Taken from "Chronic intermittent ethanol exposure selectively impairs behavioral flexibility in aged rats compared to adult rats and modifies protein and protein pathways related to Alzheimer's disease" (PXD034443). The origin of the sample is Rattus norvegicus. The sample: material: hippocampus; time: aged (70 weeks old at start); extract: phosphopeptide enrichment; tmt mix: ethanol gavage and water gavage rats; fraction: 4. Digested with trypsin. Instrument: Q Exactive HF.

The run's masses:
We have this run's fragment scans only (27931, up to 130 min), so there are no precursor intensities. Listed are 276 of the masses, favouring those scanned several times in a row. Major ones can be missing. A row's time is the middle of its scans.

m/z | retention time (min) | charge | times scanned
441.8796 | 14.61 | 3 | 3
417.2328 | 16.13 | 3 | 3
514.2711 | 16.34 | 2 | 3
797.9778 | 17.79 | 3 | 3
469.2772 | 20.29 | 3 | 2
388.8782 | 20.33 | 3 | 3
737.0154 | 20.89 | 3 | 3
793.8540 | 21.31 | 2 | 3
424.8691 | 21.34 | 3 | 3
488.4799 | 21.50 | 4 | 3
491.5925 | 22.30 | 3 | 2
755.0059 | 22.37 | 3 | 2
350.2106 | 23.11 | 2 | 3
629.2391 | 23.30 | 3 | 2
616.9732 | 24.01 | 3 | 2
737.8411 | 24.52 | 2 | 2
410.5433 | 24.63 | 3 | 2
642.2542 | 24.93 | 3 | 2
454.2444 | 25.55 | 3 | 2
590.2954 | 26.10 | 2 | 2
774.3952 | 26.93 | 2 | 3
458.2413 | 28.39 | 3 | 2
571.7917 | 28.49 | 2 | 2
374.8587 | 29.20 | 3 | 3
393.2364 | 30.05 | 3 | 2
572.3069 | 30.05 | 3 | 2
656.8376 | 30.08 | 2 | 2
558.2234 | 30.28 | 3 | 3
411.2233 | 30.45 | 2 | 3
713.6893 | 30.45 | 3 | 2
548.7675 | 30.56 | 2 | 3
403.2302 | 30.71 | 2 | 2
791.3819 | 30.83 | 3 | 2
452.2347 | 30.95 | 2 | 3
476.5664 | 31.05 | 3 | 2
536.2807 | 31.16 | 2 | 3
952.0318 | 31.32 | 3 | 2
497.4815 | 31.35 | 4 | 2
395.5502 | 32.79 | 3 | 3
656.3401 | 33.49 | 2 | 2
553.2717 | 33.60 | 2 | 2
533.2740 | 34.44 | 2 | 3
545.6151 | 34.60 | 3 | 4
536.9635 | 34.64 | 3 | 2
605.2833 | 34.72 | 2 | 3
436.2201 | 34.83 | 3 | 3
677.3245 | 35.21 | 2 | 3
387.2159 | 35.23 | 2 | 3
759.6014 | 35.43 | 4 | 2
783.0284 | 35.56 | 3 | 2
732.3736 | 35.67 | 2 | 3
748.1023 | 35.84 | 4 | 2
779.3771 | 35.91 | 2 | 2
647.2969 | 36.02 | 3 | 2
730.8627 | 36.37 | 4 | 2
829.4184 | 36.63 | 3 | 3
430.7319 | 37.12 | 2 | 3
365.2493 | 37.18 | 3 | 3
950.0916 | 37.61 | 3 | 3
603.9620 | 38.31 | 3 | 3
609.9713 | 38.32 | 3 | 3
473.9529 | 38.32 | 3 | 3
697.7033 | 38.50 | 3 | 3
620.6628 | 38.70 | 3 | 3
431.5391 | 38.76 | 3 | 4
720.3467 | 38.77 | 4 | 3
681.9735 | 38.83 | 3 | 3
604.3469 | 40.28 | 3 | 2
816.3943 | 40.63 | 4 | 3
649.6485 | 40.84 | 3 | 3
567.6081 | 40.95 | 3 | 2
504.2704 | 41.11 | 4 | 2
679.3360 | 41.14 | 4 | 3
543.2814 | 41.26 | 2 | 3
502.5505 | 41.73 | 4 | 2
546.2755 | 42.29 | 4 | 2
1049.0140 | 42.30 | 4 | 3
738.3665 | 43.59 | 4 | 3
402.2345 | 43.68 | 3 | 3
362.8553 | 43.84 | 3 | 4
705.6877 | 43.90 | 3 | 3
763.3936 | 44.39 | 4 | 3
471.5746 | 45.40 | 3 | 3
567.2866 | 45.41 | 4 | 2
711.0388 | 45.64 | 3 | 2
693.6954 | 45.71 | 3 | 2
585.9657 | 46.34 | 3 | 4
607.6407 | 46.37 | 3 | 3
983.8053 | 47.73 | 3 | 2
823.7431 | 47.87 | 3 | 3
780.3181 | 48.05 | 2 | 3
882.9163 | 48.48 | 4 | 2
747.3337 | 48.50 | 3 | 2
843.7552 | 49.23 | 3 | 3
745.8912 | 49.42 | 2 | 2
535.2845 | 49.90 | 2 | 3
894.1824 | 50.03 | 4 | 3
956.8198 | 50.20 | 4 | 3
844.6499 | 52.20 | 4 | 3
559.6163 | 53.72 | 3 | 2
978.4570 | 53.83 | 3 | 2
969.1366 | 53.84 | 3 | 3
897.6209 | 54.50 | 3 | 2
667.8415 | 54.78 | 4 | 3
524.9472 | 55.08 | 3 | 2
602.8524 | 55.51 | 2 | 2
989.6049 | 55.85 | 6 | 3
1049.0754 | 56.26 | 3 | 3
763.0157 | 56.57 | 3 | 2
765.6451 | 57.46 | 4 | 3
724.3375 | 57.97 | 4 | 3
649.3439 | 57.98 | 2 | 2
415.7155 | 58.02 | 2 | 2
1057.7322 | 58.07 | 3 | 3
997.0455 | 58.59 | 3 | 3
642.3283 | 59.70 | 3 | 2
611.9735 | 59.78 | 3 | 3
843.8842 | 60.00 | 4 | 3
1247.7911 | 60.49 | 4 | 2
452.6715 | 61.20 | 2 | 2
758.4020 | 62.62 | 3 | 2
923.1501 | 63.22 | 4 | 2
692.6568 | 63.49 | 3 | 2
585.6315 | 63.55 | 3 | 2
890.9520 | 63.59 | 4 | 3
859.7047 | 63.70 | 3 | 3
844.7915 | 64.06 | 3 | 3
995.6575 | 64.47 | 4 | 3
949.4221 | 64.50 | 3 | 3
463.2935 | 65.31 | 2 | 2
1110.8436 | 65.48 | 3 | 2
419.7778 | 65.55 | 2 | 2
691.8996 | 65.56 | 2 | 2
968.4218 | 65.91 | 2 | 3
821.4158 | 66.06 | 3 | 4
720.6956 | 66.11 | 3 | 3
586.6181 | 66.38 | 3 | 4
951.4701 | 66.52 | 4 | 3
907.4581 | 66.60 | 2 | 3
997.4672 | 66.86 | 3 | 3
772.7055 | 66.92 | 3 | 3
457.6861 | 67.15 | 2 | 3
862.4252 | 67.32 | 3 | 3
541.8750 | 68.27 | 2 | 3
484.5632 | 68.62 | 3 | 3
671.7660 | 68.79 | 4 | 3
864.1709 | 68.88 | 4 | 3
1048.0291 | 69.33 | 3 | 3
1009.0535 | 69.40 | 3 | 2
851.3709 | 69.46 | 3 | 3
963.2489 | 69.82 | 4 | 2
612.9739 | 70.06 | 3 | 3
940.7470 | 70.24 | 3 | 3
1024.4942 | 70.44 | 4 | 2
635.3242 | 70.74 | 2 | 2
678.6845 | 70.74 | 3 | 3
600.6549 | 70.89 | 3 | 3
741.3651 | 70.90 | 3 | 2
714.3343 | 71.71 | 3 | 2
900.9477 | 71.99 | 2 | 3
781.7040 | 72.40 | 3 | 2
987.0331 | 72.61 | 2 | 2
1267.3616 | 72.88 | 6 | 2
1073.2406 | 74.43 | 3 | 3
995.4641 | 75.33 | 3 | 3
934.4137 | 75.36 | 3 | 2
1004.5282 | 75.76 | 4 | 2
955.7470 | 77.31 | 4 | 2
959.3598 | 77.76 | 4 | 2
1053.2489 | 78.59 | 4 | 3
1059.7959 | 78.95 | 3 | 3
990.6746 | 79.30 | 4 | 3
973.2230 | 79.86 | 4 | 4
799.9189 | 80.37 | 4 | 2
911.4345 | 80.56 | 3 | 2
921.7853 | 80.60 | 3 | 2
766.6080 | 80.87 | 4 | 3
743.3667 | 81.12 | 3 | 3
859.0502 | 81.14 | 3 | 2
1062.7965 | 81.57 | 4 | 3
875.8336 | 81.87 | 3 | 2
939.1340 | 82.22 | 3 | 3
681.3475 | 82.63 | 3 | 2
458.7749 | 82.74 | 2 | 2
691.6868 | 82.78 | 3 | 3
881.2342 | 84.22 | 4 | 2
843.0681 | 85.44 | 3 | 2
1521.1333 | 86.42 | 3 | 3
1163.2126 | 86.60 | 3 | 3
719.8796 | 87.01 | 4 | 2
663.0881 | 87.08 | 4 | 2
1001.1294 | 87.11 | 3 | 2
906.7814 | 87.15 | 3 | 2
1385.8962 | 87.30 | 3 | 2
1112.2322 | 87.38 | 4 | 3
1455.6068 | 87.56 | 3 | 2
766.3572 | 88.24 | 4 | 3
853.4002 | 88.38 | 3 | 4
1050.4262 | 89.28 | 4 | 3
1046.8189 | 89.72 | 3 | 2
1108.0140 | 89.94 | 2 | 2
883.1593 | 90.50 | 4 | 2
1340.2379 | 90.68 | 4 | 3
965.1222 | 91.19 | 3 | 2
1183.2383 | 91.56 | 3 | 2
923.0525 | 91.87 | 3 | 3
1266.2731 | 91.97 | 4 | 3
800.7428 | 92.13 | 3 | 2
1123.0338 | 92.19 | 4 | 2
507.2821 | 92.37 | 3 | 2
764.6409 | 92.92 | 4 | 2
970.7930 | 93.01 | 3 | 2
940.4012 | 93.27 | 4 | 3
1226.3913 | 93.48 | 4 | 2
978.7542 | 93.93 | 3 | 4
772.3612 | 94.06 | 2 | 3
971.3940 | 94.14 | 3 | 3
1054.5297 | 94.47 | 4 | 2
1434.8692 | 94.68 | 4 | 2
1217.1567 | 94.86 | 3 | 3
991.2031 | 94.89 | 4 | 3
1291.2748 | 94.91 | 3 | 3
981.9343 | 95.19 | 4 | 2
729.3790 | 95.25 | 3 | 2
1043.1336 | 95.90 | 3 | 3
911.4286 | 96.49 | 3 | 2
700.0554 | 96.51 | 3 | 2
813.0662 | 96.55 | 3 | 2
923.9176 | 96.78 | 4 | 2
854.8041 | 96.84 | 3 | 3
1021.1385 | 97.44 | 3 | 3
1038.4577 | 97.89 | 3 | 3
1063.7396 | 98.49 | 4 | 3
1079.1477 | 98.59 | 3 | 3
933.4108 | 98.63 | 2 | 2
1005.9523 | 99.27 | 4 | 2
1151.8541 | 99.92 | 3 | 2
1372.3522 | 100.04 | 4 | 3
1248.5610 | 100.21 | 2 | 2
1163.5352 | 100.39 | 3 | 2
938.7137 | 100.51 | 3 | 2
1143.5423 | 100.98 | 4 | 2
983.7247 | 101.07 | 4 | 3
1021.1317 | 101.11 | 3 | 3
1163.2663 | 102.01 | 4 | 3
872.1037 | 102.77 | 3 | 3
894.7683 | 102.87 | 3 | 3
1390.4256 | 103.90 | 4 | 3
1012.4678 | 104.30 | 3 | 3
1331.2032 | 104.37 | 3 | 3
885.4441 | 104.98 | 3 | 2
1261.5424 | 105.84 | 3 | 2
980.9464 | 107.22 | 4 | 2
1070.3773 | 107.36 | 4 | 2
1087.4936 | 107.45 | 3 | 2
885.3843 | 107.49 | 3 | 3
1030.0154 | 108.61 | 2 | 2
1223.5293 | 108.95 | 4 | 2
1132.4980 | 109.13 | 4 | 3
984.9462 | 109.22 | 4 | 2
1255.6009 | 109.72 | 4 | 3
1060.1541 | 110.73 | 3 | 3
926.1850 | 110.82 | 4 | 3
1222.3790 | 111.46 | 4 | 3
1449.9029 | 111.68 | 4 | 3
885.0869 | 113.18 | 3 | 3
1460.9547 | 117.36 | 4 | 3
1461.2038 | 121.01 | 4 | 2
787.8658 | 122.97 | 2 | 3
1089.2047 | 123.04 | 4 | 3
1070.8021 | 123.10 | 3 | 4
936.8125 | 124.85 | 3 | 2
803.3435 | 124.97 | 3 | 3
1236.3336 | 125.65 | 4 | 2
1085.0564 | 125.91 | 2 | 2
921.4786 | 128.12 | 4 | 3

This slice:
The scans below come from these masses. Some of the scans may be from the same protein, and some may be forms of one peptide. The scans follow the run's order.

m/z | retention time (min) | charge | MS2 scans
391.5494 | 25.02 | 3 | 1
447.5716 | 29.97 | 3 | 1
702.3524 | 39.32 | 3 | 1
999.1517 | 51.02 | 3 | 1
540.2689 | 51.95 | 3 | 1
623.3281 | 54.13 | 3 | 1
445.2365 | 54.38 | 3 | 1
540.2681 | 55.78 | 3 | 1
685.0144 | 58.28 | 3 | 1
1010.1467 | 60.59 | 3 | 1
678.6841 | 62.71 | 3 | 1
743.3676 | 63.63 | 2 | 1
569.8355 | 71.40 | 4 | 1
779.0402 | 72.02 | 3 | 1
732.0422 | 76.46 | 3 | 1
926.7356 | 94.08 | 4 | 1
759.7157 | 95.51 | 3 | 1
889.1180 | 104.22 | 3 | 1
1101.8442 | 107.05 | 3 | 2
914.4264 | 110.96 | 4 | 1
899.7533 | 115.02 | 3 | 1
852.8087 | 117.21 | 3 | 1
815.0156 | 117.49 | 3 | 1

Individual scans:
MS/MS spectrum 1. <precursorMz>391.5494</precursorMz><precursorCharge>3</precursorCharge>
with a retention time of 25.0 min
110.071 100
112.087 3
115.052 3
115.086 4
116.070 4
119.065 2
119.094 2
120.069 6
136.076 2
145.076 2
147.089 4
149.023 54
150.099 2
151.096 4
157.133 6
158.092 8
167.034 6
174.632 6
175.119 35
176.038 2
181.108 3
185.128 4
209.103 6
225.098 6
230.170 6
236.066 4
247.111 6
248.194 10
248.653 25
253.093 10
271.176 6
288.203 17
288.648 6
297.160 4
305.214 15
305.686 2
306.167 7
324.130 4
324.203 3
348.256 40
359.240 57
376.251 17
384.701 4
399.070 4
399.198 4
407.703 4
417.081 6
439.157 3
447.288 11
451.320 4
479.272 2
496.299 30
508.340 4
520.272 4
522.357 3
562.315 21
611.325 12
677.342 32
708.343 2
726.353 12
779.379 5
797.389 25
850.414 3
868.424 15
Call: [+304.2071]-AADDHALR, 0.99
Protein: Dual specificity calcium/calmodulin-dependent 3',5'-cyclic nucleotide phosphodiesterase 1B (Pde1b, Q01066)
Peak assignments: Imm-H 110.071, Imm-R-NH3 112.087, AL-CO internal 157.133, y1-NH3+ 158.092, y1+ 175.119, HA-CO internal 181.108, AL internal 185.128, HA internal 209.103, DH-CO internal 225.098, y4++ 248.653, DH internal 253.093, y2-NH3+ 271.176, y2+ 288.203, y5-H2O++ 297.160, cleaved tag 305.214, y5++ 306.167, DHA internal 324.130, a1+ 348.256, y3+ 359.240, b1+ 376.251, y7++ 399.198, b5++ 407.703, ADDH internal 439.157, b2+ 447.288, y4-NH3+ 479.272, y4+ 496.299, b3+ 562.315, y5+ 611.325, b4+ 677.342, y6-H2O+ 708.343, y6+ 726.353, y7-H2O+ 779.379, y7+ 797.389

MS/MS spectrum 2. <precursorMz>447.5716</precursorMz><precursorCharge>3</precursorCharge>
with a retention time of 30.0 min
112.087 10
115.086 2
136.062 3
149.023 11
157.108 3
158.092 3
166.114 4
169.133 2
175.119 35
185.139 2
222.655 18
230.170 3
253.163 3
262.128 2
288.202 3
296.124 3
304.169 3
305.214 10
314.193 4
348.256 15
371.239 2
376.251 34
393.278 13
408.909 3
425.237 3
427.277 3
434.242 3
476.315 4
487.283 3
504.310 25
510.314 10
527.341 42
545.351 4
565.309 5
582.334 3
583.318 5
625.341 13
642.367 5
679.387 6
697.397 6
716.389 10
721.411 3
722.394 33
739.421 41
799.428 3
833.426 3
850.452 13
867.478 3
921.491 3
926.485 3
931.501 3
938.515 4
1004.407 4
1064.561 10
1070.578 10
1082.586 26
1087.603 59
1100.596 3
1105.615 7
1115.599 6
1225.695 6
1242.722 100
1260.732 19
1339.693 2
Call: [+304.2071]-AQPDT[+79.9663]LRR, 0.99
Protein: Rho-related GTP-binding protein RhoG (Rhog, Q32PX6)
Peak assignments: Imm-R-NH3 112.087, y1-H2O+ 157.108, y1-NH3+ 158.092, y2++ 166.114, y1+ 175.119, y3++ 222.655, cleaved tag 305.214, y2-NH3+ 314.193, a1+ 348.256, b1+ 376.251, y3-NH3+ 427.277, y7-H3PO4++ 434.242, a2+ 476.315, b2-NH3+ 487.283, b2+ 504.310, y4-H3PO4+ 527.341, y5-H3PO4+ 642.367, b4+ 716.389, y6-H3PO4+ 739.421, b5-H3PO4+ 799.428, y7-H3PO4+ 867.478

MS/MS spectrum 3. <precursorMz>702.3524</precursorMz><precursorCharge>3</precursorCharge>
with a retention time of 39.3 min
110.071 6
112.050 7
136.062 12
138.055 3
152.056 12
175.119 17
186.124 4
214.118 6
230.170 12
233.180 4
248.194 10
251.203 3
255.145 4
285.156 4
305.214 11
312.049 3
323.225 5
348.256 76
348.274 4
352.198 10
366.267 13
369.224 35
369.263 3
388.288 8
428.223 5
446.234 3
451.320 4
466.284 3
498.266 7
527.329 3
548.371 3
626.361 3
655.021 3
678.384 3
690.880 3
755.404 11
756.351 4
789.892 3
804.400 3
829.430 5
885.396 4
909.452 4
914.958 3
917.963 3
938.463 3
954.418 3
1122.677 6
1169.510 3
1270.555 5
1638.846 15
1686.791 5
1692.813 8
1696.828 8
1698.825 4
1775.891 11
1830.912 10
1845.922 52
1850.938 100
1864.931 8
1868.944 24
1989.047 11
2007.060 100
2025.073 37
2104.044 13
Call: [+304.2071]-K[+304.2071]TSQS[+79.9663]EEEEPPR, 0.98
Protein: F-actin monooxygenase (Mical3, A0A8I6A4K7)
Peak assignments: y1+ 175.119, y2-NH3+ 255.145, cleaved tag 305.214, y3-NH3+ 352.198, y3+ 369.224, b1++ 369.263, y4+ 498.266, b4++ 527.329, b6-H3PO4++ 626.361, b7-H3PO4++ 690.880, b8-H3PO4++ 755.404, y6+ 756.351, b8++ 804.400, y7+ 885.396, y8-H3PO4+ 954.418, b5-H3PO4+ 1122.677, y10-H3PO4+ 1169.510, y11-H3PO4+ 1270.555, b9-H3PO4+ 1638.846

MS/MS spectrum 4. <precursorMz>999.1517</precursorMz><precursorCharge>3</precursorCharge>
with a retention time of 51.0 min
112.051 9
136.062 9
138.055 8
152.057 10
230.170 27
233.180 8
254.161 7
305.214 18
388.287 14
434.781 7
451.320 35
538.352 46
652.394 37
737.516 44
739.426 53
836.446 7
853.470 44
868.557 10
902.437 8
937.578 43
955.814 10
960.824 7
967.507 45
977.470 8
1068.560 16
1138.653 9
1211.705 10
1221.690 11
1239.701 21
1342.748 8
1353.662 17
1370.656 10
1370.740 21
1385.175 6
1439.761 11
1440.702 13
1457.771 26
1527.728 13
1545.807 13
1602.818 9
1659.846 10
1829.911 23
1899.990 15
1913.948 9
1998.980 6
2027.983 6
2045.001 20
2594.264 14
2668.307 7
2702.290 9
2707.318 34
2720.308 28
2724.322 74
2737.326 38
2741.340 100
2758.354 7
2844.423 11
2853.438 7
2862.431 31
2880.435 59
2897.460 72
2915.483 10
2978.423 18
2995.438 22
Call: [+304.2071]-K[+304.2071]MSGGS[+79.9663]TMSSGGGNTNNSNSK[+304.2071], 0.50; or [+304.2071]-K[+304.2071]MS[+79.9663]GGSTMSSGGGNTNNSNSK[+304.2071], 0.35; or [+304.2071]-K[+304.2071]MSGGST[+79.9663]MSSGGGNTNNSNSK[+304.2071], 0.15
Same sequence; the site is what is uncertain.
Protein: Ldb1 protein (Ldb1, B2RYF3)
Peak assignments for the first candidate: cleaved tag 305.214, b2++ 434.781, y1+ 451.320, y2+ 538.352, y3+ 652.394, b1+ 737.516, y4+ 739.426, y5-NH3+ 836.446, y5+ 853.470, b2+ 868.557, b3-H2O+ 937.578, y6+ 967.507, y7+ 1068.560, b6-H3PO4+ 1138.653, b7-H3PO4+ 1239.701, y11+ 1353.662, b8-H3PO4+ 1370.740, y12+ 1440.702, b9-H3PO4+ 1457.771, y13+ 1527.728, b14-H3PO4+ 1829.911, b16-H3PO4+ 2045.001, parent+ 2995.438

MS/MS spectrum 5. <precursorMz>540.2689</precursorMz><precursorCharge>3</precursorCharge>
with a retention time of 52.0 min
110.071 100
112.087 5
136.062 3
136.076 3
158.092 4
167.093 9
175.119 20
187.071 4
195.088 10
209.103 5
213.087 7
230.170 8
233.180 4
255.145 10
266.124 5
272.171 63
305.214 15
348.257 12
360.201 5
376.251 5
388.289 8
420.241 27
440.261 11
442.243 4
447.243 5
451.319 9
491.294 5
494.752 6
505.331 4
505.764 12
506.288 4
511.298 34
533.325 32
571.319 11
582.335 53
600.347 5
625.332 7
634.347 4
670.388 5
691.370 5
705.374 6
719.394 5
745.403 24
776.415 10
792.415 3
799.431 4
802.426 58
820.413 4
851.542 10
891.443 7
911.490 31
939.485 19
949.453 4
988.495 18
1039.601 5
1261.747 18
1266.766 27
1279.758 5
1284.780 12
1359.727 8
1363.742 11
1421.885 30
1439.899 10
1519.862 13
Call: [+304.2071]-DLPDGHAAVS[+79.9663]PR, 0.99
Protein: Calmodulin regulated spectrin-associated protein family, member 3 (Camsap3, A0A8I6AHT4)
Peak assignments: Imm-H 110.071, Imm-R-NH3 112.087, y1-NH3+ 158.092, GH-CO internal 167.093, y1+ 175.119, GH internal 195.088, HA internal 209.103, PD internal 213.087, y2-NH3+ 255.145, GHA internal 266.124, y2+ 272.171, cleaved tag 305.214, y7-H3PO4++ 360.201, b1+ 420.241, y4-H3PO4+ 440.261, y10-H3PO4++ 494.752, a2+ 505.331, b7++ 505.764, y5-H3PO4+ 511.298, b2+ 533.325, y6-H3PO4+ 582.335, b10-H3PO4++ 625.332, y7-H3PO4+ 719.394, b4+ 745.403, y8-H3PO4+ 776.415, b5+ 802.426, y9-H3PO4+ 891.443, a6+ 911.490, b6+ 939.485, y10-H3PO4+ 988.495

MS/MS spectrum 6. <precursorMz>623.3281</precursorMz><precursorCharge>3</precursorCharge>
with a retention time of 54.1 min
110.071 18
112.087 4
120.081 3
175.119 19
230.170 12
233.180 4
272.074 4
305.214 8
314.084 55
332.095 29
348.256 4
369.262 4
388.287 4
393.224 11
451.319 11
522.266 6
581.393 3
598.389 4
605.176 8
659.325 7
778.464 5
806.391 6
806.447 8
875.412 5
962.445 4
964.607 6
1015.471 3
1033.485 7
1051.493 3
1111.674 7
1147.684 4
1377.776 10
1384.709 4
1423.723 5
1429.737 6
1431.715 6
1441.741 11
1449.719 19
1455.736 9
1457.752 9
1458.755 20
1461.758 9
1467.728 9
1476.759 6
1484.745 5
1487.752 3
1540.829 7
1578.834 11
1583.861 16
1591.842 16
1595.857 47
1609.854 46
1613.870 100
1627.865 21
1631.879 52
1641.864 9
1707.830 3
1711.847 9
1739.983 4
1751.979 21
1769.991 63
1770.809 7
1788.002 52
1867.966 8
Call: [+304.2071]-K[+304.2071]ASS[+79.9663]FHEFAR, 0.95
Protein: TBC domain-containing protein (Tbc1d22b, A6JJV3)
Peak assignments: Imm-H 110.071, Imm-R-NH3 112.087, Imm-F 120.081, y1+ 175.119, cleaved tag 305.214, b1++ 369.262, y3+ 393.224, y4+ 522.266, y5+ 659.325, y6+ 806.391, y7-H3PO4+ 875.412, y8-H3PO4+ 962.445, b4-H3PO4+ 964.607, y9-H3PO4+ 1033.485, b5-H3PO4+ 1111.674, b7-H3PO4+ 1377.776, b7-H2O+ 1457.752, parent+ 1867.966

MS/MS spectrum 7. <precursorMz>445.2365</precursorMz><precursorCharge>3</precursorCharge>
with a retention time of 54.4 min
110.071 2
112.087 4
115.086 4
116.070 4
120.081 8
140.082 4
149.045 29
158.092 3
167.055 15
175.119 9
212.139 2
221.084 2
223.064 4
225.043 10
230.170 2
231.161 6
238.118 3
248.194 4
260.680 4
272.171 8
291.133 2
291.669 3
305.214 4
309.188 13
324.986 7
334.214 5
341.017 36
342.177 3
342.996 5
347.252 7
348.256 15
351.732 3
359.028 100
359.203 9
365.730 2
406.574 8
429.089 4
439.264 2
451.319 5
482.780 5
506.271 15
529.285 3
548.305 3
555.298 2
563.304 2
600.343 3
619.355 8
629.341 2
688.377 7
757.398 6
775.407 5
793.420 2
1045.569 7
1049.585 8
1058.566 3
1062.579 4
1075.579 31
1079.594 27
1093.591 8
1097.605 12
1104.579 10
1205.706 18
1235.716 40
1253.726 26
Call: [+304.2071]-RSS[+79.9663]LFSPR, 0.80; or [+304.2071]-RS[+79.9663]SLFSPR, 0.20
Same sequence; the site is what is uncertain.
Protein: F-actin monooxygenase (Mical3, A0A8I6A4K7)
Peak assignments for the first candidate: Imm-R-NH3 112.087, Imm-F 120.081, y1-NH3+ 158.092, y1+ 175.119, b1++ 231.161, y2+ 272.171, cleaved tag 305.214, b3-H3PO4++ 309.188, y3-NH3+ 342.177, y3+ 359.203, b4-H3PO4++ 365.730, b5-H3PO4++ 439.264, b6-H3PO4++ 482.780, y4+ 506.271, y5+ 619.355, y6-H3PO4+ 688.377, y7-H3PO4+ 775.407

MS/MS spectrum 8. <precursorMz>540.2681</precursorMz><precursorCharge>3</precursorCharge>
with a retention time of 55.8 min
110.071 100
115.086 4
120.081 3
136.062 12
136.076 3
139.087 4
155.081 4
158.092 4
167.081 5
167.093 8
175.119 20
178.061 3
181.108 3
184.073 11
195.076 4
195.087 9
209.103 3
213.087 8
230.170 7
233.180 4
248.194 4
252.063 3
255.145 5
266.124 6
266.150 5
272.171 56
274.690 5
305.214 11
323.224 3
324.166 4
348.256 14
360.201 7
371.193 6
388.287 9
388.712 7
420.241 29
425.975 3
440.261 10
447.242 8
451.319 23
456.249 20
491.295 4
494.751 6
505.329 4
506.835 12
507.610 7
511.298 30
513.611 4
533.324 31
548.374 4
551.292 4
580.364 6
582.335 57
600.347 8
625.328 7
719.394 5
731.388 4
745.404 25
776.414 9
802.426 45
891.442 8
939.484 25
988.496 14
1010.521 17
The same precursor as scan 5, but 4 min later. Shared peaks include scan 5's b1+, b2+, b4+, b5+, b6+, y1+ and y2+.
Call: [+304.2071]-DLPDGHAAVS[+79.9663]PR, 0.99
Protein: Calmodulin regulated spectrin-associated protein family, member 3 (Camsap3, A0A8I6AHT4)
Peak assignments: Imm-H 110.071, y1-NH3+ 158.092, GH-CO internal 167.093, y1+ 175.119, HA-CO internal 181.108, GH internal 195.087, HA internal 209.103, PD internal 213.087, y2-NH3+ 255.145, GHA internal 266.124, y2+ 272.171, cleaved tag 305.214, y7-H3PO4++ 360.201, y8-H3PO4++ 388.712, b1+ 420.241, y4-H3PO4+ 440.261, y10-H3PO4++ 494.751, a2+ 505.329, parent-H3PO4+++ 507.610, y5-H3PO4+ 511.298, b2+ 533.324, y11-H3PO4++ 551.292, y6-H3PO4+ 582.335, b10-H3PO4++ 625.328, y7-H3PO4+ 719.394, b4+ 745.404, y8-H3PO4+ 776.414, b5+ 802.426, y9-H3PO4+ 891.442, b6+ 939.484, y10-H3PO4+ 988.496, b7+ 1010.521

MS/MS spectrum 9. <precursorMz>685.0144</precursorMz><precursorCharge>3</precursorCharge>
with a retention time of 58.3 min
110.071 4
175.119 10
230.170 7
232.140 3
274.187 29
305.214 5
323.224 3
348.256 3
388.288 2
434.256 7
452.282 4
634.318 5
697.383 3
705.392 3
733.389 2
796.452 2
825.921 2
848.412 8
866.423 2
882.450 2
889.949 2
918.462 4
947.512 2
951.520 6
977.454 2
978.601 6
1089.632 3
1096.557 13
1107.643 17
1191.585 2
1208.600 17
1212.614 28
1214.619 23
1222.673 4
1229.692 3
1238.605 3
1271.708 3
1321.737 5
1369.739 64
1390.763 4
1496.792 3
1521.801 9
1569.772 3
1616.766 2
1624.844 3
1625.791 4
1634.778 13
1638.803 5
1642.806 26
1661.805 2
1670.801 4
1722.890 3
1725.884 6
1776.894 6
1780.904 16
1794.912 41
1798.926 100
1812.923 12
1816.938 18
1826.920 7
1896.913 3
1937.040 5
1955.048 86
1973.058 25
Call: [+304.2071]-EMS[+79.9663]VDESK[+304.2071]QVGR, 0.90
Protein: Leiomodin-1 (Lmod1, A0A0G2K0D3)
Peak assignments: y1+ 175.119, y2+ 232.140, cleaved tag 305.214, b1+ 434.256, b3-H3PO4+ 634.318, b4-H3PO4+ 733.389, b5-H3PO4+ 848.412, b6-H3PO4+ 977.454, y6+ 978.601, y7-H2O+ 1089.632, y7+ 1107.643, y8+ 1222.673, y9+ 1321.737, y10-H3PO4+ 1390.763, b8-H3PO4+ 1496.792, y11-H3PO4+ 1521.801, b9-H3PO4+ 1624.844
Likely co-fragmented peptide: [+304.2071]-FASSVQGDVR/2 at m/z 685.37, with y2+ 274.187, b4+ 697.383, b5+ 796.452, y9+ 918.462, b8+ 1096.557

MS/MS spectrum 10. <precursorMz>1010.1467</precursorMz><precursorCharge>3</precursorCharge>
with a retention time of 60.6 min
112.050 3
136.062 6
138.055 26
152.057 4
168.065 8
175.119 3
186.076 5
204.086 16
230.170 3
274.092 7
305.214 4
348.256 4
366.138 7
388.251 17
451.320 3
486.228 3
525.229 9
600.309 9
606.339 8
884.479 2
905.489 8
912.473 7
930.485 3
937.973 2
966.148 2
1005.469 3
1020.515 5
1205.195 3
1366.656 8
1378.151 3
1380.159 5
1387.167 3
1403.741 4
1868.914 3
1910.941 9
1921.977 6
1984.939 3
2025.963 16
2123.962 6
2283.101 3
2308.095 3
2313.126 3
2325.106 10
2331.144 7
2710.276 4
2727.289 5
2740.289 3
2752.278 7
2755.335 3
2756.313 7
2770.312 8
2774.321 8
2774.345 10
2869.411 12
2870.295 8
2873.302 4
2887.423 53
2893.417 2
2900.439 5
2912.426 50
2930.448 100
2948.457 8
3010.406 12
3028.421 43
Call: [+304.2071]-SVDALDDINRPGSTESGRSS[+79.9663]PPSSGR, 0.60; or [+304.2071]-SVDALDDINRPGSTES[+79.9663]GRSSPPSSGR, 0.15; or [+304.2071]-SVDALDDINRPGSTESGRS[+79.9663]SPPSSGR, 0.10; or something else, 0.15
Same sequence; the site is what is uncertain.
Protein: Lipolysis-stimulated lipoprotein receptor (Lsr, Q9WU74)
Peak assignments for the first candidate: y1+ 175.119, cleaved tag 305.214, y5-NH3+ 486.228, y10-H2O++ 525.229, y6+ 600.309, b3+ 606.339, b6+ 905.489, b15++ 937.973, b7+ 1020.515, b10+ 1403.741, y19-H3PO4+ 1910.941, y20-H3PO4+ 2025.963, y20+ 2123.962, y23-H3PO4+ 2325.106, b20-H3PO4+ 2331.144, b23+ 2710.276, parent+ 3028.421

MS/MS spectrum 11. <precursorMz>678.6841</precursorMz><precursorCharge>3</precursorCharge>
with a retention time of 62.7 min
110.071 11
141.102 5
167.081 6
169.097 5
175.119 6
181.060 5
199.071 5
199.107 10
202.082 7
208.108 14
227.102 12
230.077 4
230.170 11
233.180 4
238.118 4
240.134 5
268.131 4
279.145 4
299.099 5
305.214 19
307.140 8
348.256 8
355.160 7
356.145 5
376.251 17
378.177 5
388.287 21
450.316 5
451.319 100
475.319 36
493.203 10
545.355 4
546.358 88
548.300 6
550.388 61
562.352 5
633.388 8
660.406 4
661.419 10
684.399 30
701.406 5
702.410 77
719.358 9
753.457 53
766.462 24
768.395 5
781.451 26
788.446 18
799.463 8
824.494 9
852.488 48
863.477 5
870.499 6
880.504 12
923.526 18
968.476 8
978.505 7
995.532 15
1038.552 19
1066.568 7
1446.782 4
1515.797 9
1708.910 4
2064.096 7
Call: [+304.2071]-AVASS[+79.9663]PAAN[+0.9840]NSEVK[+304.2071], 0.85; or [+304.2071]-AVASS[+79.9663]PAANN[+0.9840]SEVK[+304.2071], 0.05
Protein: Calmodulin regulated spectrin-associated protein family, member 3 (Camsap3, A0A8I6AHT4)
Peak assignments for the first candidate: PA-CO internal 141.102, PA internal 169.097, NS internal 202.082, N[+0.9840]N internal 230.077, PAA internal 240.134, cleaved tag 305.214, a1+ 348.256, PAAN[+0.9840] internal 355.160, b1+ 376.251, y1+ 451.319, b2+ 475.319, b3+ 546.358, y2+ 550.388, b4+ 633.388, y3-H2O+ 661.419, b5-H3PO4+ 702.410, y4+ 766.462, b6-H3PO4+ 799.463, y5-NH3+ 863.477, b7-H3PO4+ 870.499, y5+ 880.504, b7+ 968.476, y6-NH3+ 978.505, y6+ 995.532, y7+ 1066.568

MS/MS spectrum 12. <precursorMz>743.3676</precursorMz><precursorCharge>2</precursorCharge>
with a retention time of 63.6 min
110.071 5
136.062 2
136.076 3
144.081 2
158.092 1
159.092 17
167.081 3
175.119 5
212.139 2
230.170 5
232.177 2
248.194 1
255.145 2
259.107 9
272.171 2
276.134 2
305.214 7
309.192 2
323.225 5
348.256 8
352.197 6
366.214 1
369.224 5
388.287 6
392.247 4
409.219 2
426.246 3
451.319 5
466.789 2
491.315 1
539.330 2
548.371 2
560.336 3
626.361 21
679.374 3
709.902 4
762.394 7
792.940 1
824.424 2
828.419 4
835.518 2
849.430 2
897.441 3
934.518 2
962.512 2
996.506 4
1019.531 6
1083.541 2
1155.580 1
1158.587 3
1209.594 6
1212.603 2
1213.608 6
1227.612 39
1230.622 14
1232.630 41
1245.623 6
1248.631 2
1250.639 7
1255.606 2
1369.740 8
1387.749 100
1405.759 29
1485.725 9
Call: [+304.2071]-SVS[+79.9663]SDSLGPPR, 0.98
Protein: Calmodulin regulated spectrin-associated protein family, member 3 (Camsap3, A0A8I6AHT4)
Peak assignments: y1-NH3+ 158.092, y1+ 175.119, y2-NH3+ 255.145, y2+ 272.171, cleaved tag 305.214, y3-NH3+ 352.197, y3+ 369.224, b1+ 392.247, y4-NH3+ 409.219, y4+ 426.246, b2+ 491.315, y5+ 539.330, b3-H3PO4+ 560.336, y6+ 626.361, b5-H3PO4+ 762.394, y8+ 828.419, b6-H3PO4+ 849.430, y9-H3PO4+ 897.441, b7-H3PO4+ 962.512, y10-H3PO4+ 996.506, b8-H3PO4+ 1019.531, parent+ 1485.725

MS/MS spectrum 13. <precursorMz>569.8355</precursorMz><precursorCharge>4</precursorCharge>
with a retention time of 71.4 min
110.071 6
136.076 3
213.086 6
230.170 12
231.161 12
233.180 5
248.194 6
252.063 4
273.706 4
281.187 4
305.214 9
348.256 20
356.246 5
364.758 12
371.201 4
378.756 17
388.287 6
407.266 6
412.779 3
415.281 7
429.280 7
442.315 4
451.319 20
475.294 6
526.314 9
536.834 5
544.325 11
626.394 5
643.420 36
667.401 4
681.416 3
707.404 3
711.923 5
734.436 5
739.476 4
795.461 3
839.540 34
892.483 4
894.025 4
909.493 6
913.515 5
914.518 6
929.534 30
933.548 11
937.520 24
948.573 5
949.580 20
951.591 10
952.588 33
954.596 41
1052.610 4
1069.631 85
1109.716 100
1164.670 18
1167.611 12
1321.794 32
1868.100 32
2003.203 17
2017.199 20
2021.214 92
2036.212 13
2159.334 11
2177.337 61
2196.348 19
Call: [+304.2071]-RLS[+79.9663]LTPDPEK[+304.2071]K[+304.2071], 0.99
Protein: peptidylprolyl isomerase (Fkbp15, A0A8I5ZXY2)
Peak assignments: b1++ 231.161, cleaved tag 305.214, b3++ 371.201, b4-H3PO4++ 378.756, b5-H3PO4++ 429.280, y2++ 442.315, y1+ 451.319, b3-H3PO4+ 643.420, y7++ 711.923, b10++ 913.515, b5-H2O+ 937.520, b6-H3PO4+ 954.596, b7-H3PO4+ 1069.631, y4+ 1109.716, b7+ 1167.611, y6+ 1321.794

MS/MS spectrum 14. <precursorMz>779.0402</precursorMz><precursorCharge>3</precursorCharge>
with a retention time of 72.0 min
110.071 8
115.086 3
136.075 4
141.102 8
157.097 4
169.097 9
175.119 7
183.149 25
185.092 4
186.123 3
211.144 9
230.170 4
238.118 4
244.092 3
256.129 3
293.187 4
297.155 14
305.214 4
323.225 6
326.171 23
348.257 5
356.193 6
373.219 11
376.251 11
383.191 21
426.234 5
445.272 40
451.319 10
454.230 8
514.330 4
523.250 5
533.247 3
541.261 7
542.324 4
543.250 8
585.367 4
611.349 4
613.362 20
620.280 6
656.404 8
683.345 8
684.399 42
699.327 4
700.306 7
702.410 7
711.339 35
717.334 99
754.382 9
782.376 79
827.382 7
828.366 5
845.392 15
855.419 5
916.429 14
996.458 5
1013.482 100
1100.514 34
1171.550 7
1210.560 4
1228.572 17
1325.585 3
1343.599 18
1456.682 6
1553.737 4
Call: [+304.2071]-AS[+79.9663]PAAPLDGASPAQPSC[+57.0215]PTR, 0.99
Protein: Calmodulin regulated spectrin-associated protein family, member 3 (Camsap3, A0A8I6AHT4)
Peak assignments: PA-CO internal 141.102, SP-CO internal 157.097, PA internal 169.097, y1+ 175.119, PL-CO internal 183.149, SP internal 185.092, PL internal 211.144, ASP-H2O internal 238.118, DGA internal 244.092, ASP internal 256.129, PAQ internal 297.155, cleaved tag 305.214, PLD internal 326.171, a1+ 348.257, y3-NH3+ 356.193, y3+ 373.219, b1+ 376.251, PLDG internal 383.191, b2-H3PO4+ 445.272, PLDGA internal 454.230, y4+ 533.247, PLDGAS internal 541.261, b3-H3PO4+ 542.324, b2+ 543.250, b4-H3PO4+ 613.362, y5+ 620.280, a4+ 683.345, b5-H3PO4+ 684.399, y6-H2O+ 699.327, y6-NH3+ 700.306, b4+ 711.339, y6+ 717.334, a5+ 754.382, b5+ 782.376, y7-H2O+ 827.382, y7-NH3+ 828.366, y7+ 845.392, y8+ 916.429, y9-NH3+ 996.458, y9+ 1013.482, y10+ 1100.514, y11+ 1171.550, y12-H2O+ 1210.560, y12+ 1228.572, y13-H2O+ 1325.585, y13+ 1343.599, y14+ 1456.682, y15+ 1553.737

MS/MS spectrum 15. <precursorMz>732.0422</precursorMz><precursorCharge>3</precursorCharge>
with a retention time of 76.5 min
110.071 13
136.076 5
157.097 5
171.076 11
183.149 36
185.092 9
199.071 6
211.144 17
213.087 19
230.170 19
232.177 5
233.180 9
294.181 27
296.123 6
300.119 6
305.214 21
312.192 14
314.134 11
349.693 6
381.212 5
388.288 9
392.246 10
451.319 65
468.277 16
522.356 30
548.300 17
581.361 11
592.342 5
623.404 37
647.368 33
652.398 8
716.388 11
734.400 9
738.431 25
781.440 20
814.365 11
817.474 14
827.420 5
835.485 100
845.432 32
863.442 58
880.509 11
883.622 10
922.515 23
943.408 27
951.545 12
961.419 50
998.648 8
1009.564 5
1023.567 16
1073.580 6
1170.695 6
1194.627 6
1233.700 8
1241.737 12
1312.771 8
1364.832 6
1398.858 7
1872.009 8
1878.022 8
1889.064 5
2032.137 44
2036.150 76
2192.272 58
Call: [+304.2071]-SSS[+79.9663]VSEPLTSPDTAK[+304.2071], 0.55; or [+304.2071]-SS[+79.9663]SVSEPLTSPDTAK[+304.2071], 0.40
Same sequence; the site is what is uncertain.
Protein: peptidylprolyl isomerase (Fkbp15, A0A8I5ZXY2)
Peak assignments for the first candidate: SP-CO internal 157.097, PL-CO internal 183.149, SP internal 185.092, PL internal 211.144, PD internal 213.087, PLT-H2O internal 294.181, SEP-H2O internal 296.123, SPD internal 300.119, cleaved tag 305.214, PLT internal 312.192, SEP internal 314.134, b1+ 392.246, y1+ 451.319, y2+ 522.356, b3-H3PO4+ 548.300, y3+ 623.404, b4-H3PO4+ 647.368, y11-H2O++ 716.388, b5-H3PO4+ 734.400, y4+ 738.431, b5-H2O+ 814.365, y5-H2O+ 817.474, y5+ 835.485, b6-H3PO4+ 863.442, y6+ 922.515, b6-H2O+ 943.408, b6+ 961.419, y7+ 1023.567, b8-H3PO4+ 1073.580, y9+ 1233.700
Likely co-fragmented peptide: [+304.2071]-YLAEVAAGDDK[+304.2071]K[+304.2071]/3 at m/z 731.43, with b2+ 581.361, b3+ 652.398, b4+ 781.440, b5+ 880.509, y2+ 883.622, b6+ 951.545, y3+ 998.648, y5+ 1170.695, b9+ 1194.627, y6+ 1241.737, y7+ 1312.771

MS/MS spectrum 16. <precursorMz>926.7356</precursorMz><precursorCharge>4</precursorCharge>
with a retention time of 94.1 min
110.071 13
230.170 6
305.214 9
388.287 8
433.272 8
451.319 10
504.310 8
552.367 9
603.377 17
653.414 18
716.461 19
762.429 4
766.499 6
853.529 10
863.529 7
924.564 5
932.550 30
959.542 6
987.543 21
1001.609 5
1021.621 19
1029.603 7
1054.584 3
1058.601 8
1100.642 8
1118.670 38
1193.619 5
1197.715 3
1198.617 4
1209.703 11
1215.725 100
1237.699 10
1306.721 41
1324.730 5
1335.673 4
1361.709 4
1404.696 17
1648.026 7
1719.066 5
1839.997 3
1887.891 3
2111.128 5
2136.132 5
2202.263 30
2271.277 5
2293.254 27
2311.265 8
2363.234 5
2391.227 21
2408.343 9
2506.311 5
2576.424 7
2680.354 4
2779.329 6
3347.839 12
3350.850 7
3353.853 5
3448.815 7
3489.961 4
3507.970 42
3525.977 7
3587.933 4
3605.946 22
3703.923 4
Call: [+304.2071]-QAVLFS[+79.9663]PAHS[+79.9663]PGAEEAK[+304.2071]PPPASITTK[+304.2071], 0.99
Protein: F-actin monooxygenase (Mical3, A0A8I6A4K7)
Peak assignments: Imm-H 110.071, cleaved tag 305.214, b1+ 433.272, y1+ 451.319, b2+ 504.310, y2+ 552.367, b3+ 603.377, y3+ 653.414, b4+ 716.461, EEAK[+304.2071] internal 762.429, y4+ 766.499, y5+ 853.529, b5+ 863.529, y6+ 924.564, b6-H3PO4+ 932.550, y7+ 1021.621, b7-H3PO4+ 1029.603, b8-H3PO4+ 1100.642, y8+ 1118.670, y9-H2O+ 1197.715, b8+ 1198.617, y9+ 1215.725, b9-H3PO4+ 1237.699, b9+ 1335.673, b10-H3PO4+ 1404.696, y10+ 1648.026, y11+ 1719.066, b15-H3PO4+ 1887.891, y16+ 2202.263, y17-H3PO4+ 2271.277, b17-H3PO4+ 2391.227, y18-H3PO4+ 2408.343, y18+ 2506.311, y20-H3PO4+ 2576.424, parent+ 3703.923

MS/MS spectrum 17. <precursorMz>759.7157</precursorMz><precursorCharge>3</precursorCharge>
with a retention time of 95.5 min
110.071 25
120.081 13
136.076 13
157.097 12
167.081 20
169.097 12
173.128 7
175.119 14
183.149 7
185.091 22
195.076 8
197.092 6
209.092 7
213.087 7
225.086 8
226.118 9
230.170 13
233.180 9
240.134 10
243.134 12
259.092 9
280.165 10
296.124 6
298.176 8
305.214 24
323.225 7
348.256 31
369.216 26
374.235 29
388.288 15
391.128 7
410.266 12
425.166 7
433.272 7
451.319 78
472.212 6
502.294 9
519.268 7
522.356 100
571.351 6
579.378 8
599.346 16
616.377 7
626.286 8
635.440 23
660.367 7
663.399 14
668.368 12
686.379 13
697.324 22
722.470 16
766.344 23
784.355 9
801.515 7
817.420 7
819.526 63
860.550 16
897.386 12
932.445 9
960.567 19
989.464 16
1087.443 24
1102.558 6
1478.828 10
Call: [+304.2071]-S[+79.9663]PGASMN[+0.9840]GLEEPSIAK[+304.2071], 0.90
Protein: F-actin monooxygenase (Mical3, A0A8I6A4K7)
Peak assignments: PS-CO internal 157.097, PS-H2O internal 167.081, PS internal 185.091, PGA internal 226.118, LE internal 243.134, EE internal 259.092, PSI-H2O internal 280.165, PSI internal 298.176, cleaved tag 305.214, SMN[+0.9840]G internal 391.128, y5++ 410.266, y1+ 451.319, b1+ 472.212, y2+ 522.356, b4-H3PO4+ 599.346, b3+ 626.286, y3+ 635.440, b5-H3PO4+ 686.379, b4+ 697.324, y4+ 722.470, b5-H2O+ 766.344, b5+ 784.355, y5-H2O+ 801.515, b6-H3PO4+ 817.420, y5+ 819.526, b6-H2O+ 897.386, b7-H3PO4+ 932.445, b8-H3PO4+ 989.464, b8+ 1087.443, b9-H3PO4+ 1102.558

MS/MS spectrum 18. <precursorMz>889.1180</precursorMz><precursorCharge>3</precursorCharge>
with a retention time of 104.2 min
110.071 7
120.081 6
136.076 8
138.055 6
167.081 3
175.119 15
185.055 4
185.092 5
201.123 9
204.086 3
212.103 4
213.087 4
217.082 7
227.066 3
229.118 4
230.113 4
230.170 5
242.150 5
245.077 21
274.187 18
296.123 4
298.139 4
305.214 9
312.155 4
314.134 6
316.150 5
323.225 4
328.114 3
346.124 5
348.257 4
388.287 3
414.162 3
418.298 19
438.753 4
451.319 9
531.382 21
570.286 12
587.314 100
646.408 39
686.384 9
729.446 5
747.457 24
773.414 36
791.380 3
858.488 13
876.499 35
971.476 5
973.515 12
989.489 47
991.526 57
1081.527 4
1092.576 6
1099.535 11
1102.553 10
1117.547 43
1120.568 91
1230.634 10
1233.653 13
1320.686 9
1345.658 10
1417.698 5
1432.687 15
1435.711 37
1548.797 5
Call: [+304.2071]-LLDTEDELSDIQTDSVPSEVR, 0.99
Protein: a variant or close relative of Dual specificity calcium/calmodulin-dependent 3',5'-cyclic nucleotide phosphodiesterase 1B (Pde1b, Q01066)
Peak assignments: PS-H2O internal 167.081, y1+ 175.119, PS internal 185.092, LS internal 201.123, QT-H2O internal 212.103, DT internal 217.082, ED-H2O internal 227.066, LD internal 229.118, QT internal 230.113, IQ internal 242.150, ED internal 245.077, y2+ 274.187, PSE-H2O internal 296.123, LSD-H2O internal 298.139, cleaved tag 305.214, PSE internal 314.134, LSD internal 316.150, DTE-H2O internal 328.114, DTE internal 346.124, b1+ 418.298, b2+ 531.382, y5-NH3+ 570.286, y5+ 587.314, b3+ 646.408, y6+ 686.384, b4-H2O+ 729.446, b4+ 747.457, y7+ 773.414, b5-H2O+ 858.488, b5+ 876.499, y9-H2O+ 971.476, b6-H2O+ 973.515, y9+ 989.489, b6+ 991.526, a7+ 1092.576, y10-H2O+ 1099.535, b7-H2O+ 1102.553, y10+ 1117.547, b7+ 1120.568, y11+ 1230.634, b8+ 1233.653, b9+ 1320.686, y12+ 1345.658, b10-H2O+ 1417.698, y13+ 1432.687, b10+ 1435.711, b11+ 1548.797

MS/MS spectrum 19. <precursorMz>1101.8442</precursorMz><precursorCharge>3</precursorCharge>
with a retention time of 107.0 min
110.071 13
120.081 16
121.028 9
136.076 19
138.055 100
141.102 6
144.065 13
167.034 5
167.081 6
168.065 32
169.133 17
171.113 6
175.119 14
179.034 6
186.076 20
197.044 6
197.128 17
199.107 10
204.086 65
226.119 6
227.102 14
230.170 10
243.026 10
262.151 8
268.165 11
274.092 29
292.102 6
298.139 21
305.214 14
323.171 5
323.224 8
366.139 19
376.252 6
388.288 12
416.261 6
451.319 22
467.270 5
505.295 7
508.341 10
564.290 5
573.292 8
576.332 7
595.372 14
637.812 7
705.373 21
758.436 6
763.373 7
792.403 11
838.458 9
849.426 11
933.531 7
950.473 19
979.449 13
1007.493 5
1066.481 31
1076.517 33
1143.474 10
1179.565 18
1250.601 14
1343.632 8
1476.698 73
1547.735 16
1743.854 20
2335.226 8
Call: [+304.2071]-AEAESGTGS[+79.9663]PTSTPVAPEALSSEMSELGAR, 0.95
Protein: Calmodulin regulated spectrin-associated protein family, member 3 (Camsap3, A0A8I6AHT4)
Peak assignments: y1+ 175.119, PVA internal 268.165, APE internal 298.139, cleaved tag 305.214, b1+ 376.252, y4+ 416.261, b2+ 505.295, b3+ 576.332, b4+ 705.373, y7+ 763.373, b5+ 792.403, b6+ 849.426, b7+ 950.473, y9+ 979.449, b8+ 1007.493, y10+ 1066.481, b9-H3PO4+ 1076.517, y11+ 1179.565, y12+ 1250.601, y14+ 1476.698, y15+ 1547.735, y17+ 1743.854

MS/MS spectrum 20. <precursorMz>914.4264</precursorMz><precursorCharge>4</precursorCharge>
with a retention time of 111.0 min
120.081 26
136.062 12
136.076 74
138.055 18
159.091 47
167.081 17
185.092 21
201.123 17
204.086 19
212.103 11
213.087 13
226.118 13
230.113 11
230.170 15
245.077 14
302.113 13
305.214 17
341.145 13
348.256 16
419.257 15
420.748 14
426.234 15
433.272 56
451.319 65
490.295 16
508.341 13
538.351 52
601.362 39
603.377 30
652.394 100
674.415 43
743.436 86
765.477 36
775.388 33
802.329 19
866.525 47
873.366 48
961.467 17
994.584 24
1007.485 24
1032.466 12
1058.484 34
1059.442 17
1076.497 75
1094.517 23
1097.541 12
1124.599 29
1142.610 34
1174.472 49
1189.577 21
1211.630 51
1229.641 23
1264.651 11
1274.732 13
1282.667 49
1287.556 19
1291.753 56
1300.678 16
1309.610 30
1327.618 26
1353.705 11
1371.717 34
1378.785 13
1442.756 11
Call: [+304.2071]-NTS[+79.9663]DAWDIGDDEEEDLSSPSLQTLNSK[+304.2071], 0.65; or [+304.2071]-NT[+79.9663]SDAWDIGDDEEEDLSSPSLQTLNSK[+304.2071], 0.35
Same sequence; the site is what is uncertain.
Protein: TBC domain-containing protein (Tbc1d22b, A6JJV3)
Peak assignments for the first candidate: Imm-W 159.091, SP-H2O internal 167.081, SP internal 185.092, LS internal 201.123, QT-H2O internal 212.103, QT internal 230.113, DE internal 245.077, WD internal 302.113, cleaved tag 305.214, b1+ 419.257, PSLQ internal 426.234, y1+ 451.319, y2+ 538.351, y3+ 652.394, y4+ 765.477, b5-H3PO4+ 775.388, b4+ 802.329, y5+ 866.525, b5+ 873.366, b6-H3PO4+ 961.467, y6+ 994.584, b6+ 1059.442, b7-H3PO4+ 1076.497, b7+ 1174.472, b8-H3PO4+ 1189.577, y9-NH3+ 1274.732, b8+ 1287.556, y9+ 1291.753, y10+ 1378.785

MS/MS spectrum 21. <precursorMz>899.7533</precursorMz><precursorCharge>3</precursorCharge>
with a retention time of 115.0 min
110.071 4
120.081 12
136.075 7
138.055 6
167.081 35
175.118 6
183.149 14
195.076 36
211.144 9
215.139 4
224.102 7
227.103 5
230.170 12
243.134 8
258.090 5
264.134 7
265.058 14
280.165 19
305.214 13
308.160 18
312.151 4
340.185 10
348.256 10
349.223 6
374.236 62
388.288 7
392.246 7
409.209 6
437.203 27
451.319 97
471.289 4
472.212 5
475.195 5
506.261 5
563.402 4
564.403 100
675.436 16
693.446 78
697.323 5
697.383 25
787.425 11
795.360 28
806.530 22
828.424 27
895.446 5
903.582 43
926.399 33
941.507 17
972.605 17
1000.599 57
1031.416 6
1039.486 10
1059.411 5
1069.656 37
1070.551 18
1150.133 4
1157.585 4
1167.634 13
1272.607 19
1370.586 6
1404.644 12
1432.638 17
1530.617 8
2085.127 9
Call: [+304.2071]-S[+79.9663]PPEMLESDC[+57.0215]PS[+79.9663]PLELK[+304.2071], 0.99
Protein: Dual specificity calcium/calmodulin-dependent 3',5'-cyclic nucleotide phosphodiesterase 1B (Pde1b, Q01066)
Peak assignments: PL-CO internal 183.149, PL internal 211.144, LE-CO internal 215.139, PE internal 227.103, LE internal 243.134, C[+57.0215]P internal 258.090, PS[+79.9663] internal 265.058, cleaved tag 305.214, PLE internal 340.185, y1+ 451.319, b2-H3PO4+ 471.289, b1+ 472.212, PS[+79.9663]PL internal 475.195, y2+ 564.403, y3-H2O+ 675.436, y3+ 693.446, PPEMLE internal 697.323, b4-H3PO4+ 697.383, b4+ 795.360, y4+ 806.530, b5-H3PO4+ 828.424, y5+ 903.582, b5+ 926.399, b6-H3PO4+ 941.507, y6-H3PO4+ 972.605, b6+ 1039.486, y7-H3PO4+ 1069.656, b7-H3PO4+ 1070.551, b8-H3PO4+ 1157.585, y7+ 1167.634, b9-H3PO4+ 1272.607, b9+ 1370.586, b10-H3PO4+ 1432.638, b10+ 1530.617

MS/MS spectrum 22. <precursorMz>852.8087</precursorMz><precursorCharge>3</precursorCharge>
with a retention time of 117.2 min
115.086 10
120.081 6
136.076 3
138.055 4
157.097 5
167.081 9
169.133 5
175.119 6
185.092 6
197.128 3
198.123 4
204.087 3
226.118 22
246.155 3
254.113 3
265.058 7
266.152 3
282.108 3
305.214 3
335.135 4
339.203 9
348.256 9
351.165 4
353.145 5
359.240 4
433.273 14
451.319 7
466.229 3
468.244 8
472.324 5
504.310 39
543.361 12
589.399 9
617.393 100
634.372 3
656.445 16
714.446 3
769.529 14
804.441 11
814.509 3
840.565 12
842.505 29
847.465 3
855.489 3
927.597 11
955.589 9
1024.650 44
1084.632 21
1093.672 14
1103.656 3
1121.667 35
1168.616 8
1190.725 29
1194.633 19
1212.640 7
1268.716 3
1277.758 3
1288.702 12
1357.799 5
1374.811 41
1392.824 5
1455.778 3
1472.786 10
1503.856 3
Call: [+304.2071]-QALPQLEPSPS[+79.9663]PSALLALLAR, 0.99
Protein: Calmodulin regulated spectrin-associated protein family, member 3 (Camsap3, A0A8I6AHT4)
Peak assignments: PS-CO internal 157.097, PS-H2O internal 167.081, y1+ 175.119, PS internal 185.092, PQ-CO internal 198.123, PQ internal 226.118, y2+ 246.155, PS[+79.9663] internal 265.058, cleaved tag 305.214, LPQ internal 339.203, y3+ 359.240, b1+ 433.273, PQLE internal 468.244, y4+ 472.324, b2+ 504.310, y5+ 543.361, a3+ 589.399, b3+ 617.393, y6+ 656.445, b4+ 714.446, y7+ 769.529, a5+ 814.509, y8+ 840.565, b5+ 842.505, y9+ 927.597, b6+ 955.589, y10+ 1024.650, b7+ 1084.632, y11-H3PO4+ 1093.672, y12-H3PO4+ 1190.725, b9+ 1268.716, y13-H3PO4+ 1277.758, y12+ 1288.702, y14-H3PO4+ 1374.811, y14+ 1472.786, y15-H3PO4+ 1503.856

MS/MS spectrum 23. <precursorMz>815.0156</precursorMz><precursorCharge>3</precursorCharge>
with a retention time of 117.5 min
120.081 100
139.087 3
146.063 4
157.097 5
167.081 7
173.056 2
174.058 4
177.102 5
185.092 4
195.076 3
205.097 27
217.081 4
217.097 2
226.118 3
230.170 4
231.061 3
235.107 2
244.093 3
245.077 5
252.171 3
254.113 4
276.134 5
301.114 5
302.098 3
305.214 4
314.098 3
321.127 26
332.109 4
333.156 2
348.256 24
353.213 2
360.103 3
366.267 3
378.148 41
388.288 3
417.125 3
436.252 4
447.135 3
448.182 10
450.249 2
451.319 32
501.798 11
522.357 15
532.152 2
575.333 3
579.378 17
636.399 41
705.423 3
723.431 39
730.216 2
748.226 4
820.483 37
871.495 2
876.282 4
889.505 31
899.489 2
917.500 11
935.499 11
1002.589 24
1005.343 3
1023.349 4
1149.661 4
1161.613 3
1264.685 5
Call: [+42.0106]-MFGAGDEDDTDFLS[+79.9663]PSGGAK[+304.2071], 0.99
Protein: peptidylprolyl isomerase (Fkbp15, A0A8I5ZXY2)
Peak assignments: Imm-F 120.081, a1+ 146.063, PS-CO internal 157.097, PS-H2O internal 167.081, GD internal 173.056, b1+ 174.058, FG-CO internal 177.102, PS internal 185.092, FG internal 205.097, DT internal 217.081, DD internal 231.061, AGD internal 244.093, DE internal 245.077, FGA internal 276.134, GAGD internal 301.114, GDE internal 302.098, cleaved tag 305.214, DDT-H2O internal 314.098, b2+ 321.127, DDT internal 332.109, FGAG internal 333.156, y5-H2O++ 353.213, DED internal 360.103, b3+ 378.148, GDED internal 417.125, DDTD internal 447.135, y1+ 451.319, y8-H3PO4++ 501.798, y2+ 522.357, y9-H3PO4++ 575.333, y3+ 579.378, y4+ 636.399, y5-H2O+ 705.423, y5+ 723.431, y6+ 820.483, y7-H3PO4+ 889.505, y8-H3PO4+ 1002.589, y9-H3PO4+ 1149.661, y10-H3PO4+ 1264.685

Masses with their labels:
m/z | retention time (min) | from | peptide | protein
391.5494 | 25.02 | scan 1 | [+304.2071]-AADDHALR | Pde1b
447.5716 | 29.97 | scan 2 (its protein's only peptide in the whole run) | [+304.2071]-AQPDT[+79.9663]LRR | Rhog (rests on one peptide)
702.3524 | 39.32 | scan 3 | [+304.2071]-K[+304.2071]TSQS[+79.9663]EEEEPPR | Mical3
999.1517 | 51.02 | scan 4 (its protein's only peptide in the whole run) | [+304.2071]-K[+304.2071]MSGGS[+79.9663]TMSSGGGNTNNSNSK[+304.2071] (site uncertain) | Ldb1 (rests on one peptide)
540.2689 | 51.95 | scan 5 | [+304.2071]-DLPDGHAAVS[+79.9663]PR | Camsap3
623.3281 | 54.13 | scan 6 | [+304.2071]-K[+304.2071]ASS[+79.9663]FHEFAR | Tbc1d22b
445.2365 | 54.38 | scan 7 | [+304.2071]-RSS[+79.9663]LFSPR (site uncertain) | Mical3
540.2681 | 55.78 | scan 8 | [+304.2071]-DLPDGHAAVS[+79.9663]PR | Camsap3
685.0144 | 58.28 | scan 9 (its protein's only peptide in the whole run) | [+304.2071]-EMS[+79.9663]VDESK[+304.2071]QVGR | Lmod1 (rests on one peptide)
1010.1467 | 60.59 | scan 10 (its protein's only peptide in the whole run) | [+304.2071]-SVDALDDINRPGSTESGRSS[+79.9663]PPSSGR (site uncertain) | Lsr (rests on one peptide)
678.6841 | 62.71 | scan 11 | [+304.2071]-AVASS[+79.9663]PAAN[+0.9840]NSEVK[+304.2071] | Camsap3
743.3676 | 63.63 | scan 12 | [+304.2071]-SVS[+79.9663]SDSLGPPR | Camsap3
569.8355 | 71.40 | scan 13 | [+304.2071]-RLS[+79.9663]LTPDPEK[+304.2071]K[+304.2071] | Fkbp15
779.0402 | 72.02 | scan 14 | [+304.2071]-AS[+79.9663]PAAPLDGASPAQPSC[+57.0215]PTR | Camsap3
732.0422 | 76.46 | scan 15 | [+304.2071]-SSS[+79.9663]VSEPLTSPDTAK[+304.2071] (site uncertain) | Fkbp15
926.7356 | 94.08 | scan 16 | [+304.2071]-QAVLFS[+79.9663]PAHS[+79.9663]PGAEEAK[+304.2071]PPPASITTK[+304.2071] | Mical3
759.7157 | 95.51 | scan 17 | [+304.2071]-S[+79.9663]PGASMN[+0.9840]GLEEPSIAK[+304.2071] | Mical3
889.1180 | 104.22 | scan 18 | [+304.2071]-LLDTEDELSDIQTDSVPSEVR | a variant or close relative of Pde1b
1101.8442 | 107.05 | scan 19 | [+304.2071]-AEAESGTGS[+79.9663]PTSTPVAPEALSSEMSELGAR | Camsap3
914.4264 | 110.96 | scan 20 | [+304.2071]-NTS[+79.9663]DAWDIGDDEEEDLSSPSLQTLNSK[+304.2071] (site uncertain) | Tbc1d22b
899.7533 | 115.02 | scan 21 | [+304.2071]-S[+79.9663]PPEMLESDC[+57.0215]PS[+79.9663]PLELK[+304.2071] | Pde1b
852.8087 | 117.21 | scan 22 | [+304.2071]-QALPQLEPSPS[+79.9663]PSALLALLAR | Camsap3
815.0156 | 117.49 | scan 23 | [+42.0106]-MFGAGDEDDTDFLS[+79.9663]PSGGAK[+304.2071] | Fkbp15

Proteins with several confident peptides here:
- Scans 1, 18 and 21: 3 peptides of Dual specificity calcium/calmodulin-dependent 3',5'-cyclic nucleotide phosphodiesterase 1B (Pde1b, Q01066) or of its close relatives.
- Scans 3, 7, 16 and 17: 4 peptides of F-actin monooxygenase (Mical3, A0A8I6A4K7). These scans cover residues 683-694, 1019-1034, 1363-1388 and 1896-1903 of its 2200 residues.
- Scans 5, 8, 11, 12, 14, 19 and 22: 6 peptides of Calmodulin regulated spectrin-associated protein family, member 3 (Camsap3, A0A8I6AHT4). These scans cover residues 90-110, 192-211, 353-364, 457-467, 580-593 and 607-636 of its 1281 residues.
- Scans 6 and 20: 2 peptides of TBC domain-containing protein (Tbc1d22b, A6JJV3). These scans cover residues 55-91 of its 505 residues.
- Scans 13, 15 and 23: 3 peptides of peptidylprolyl isomerase (Fkbp15, A0A8I5ZXY2). These scans cover residues 1-20, 319-333 and 1064-1074 of its 1187 residues.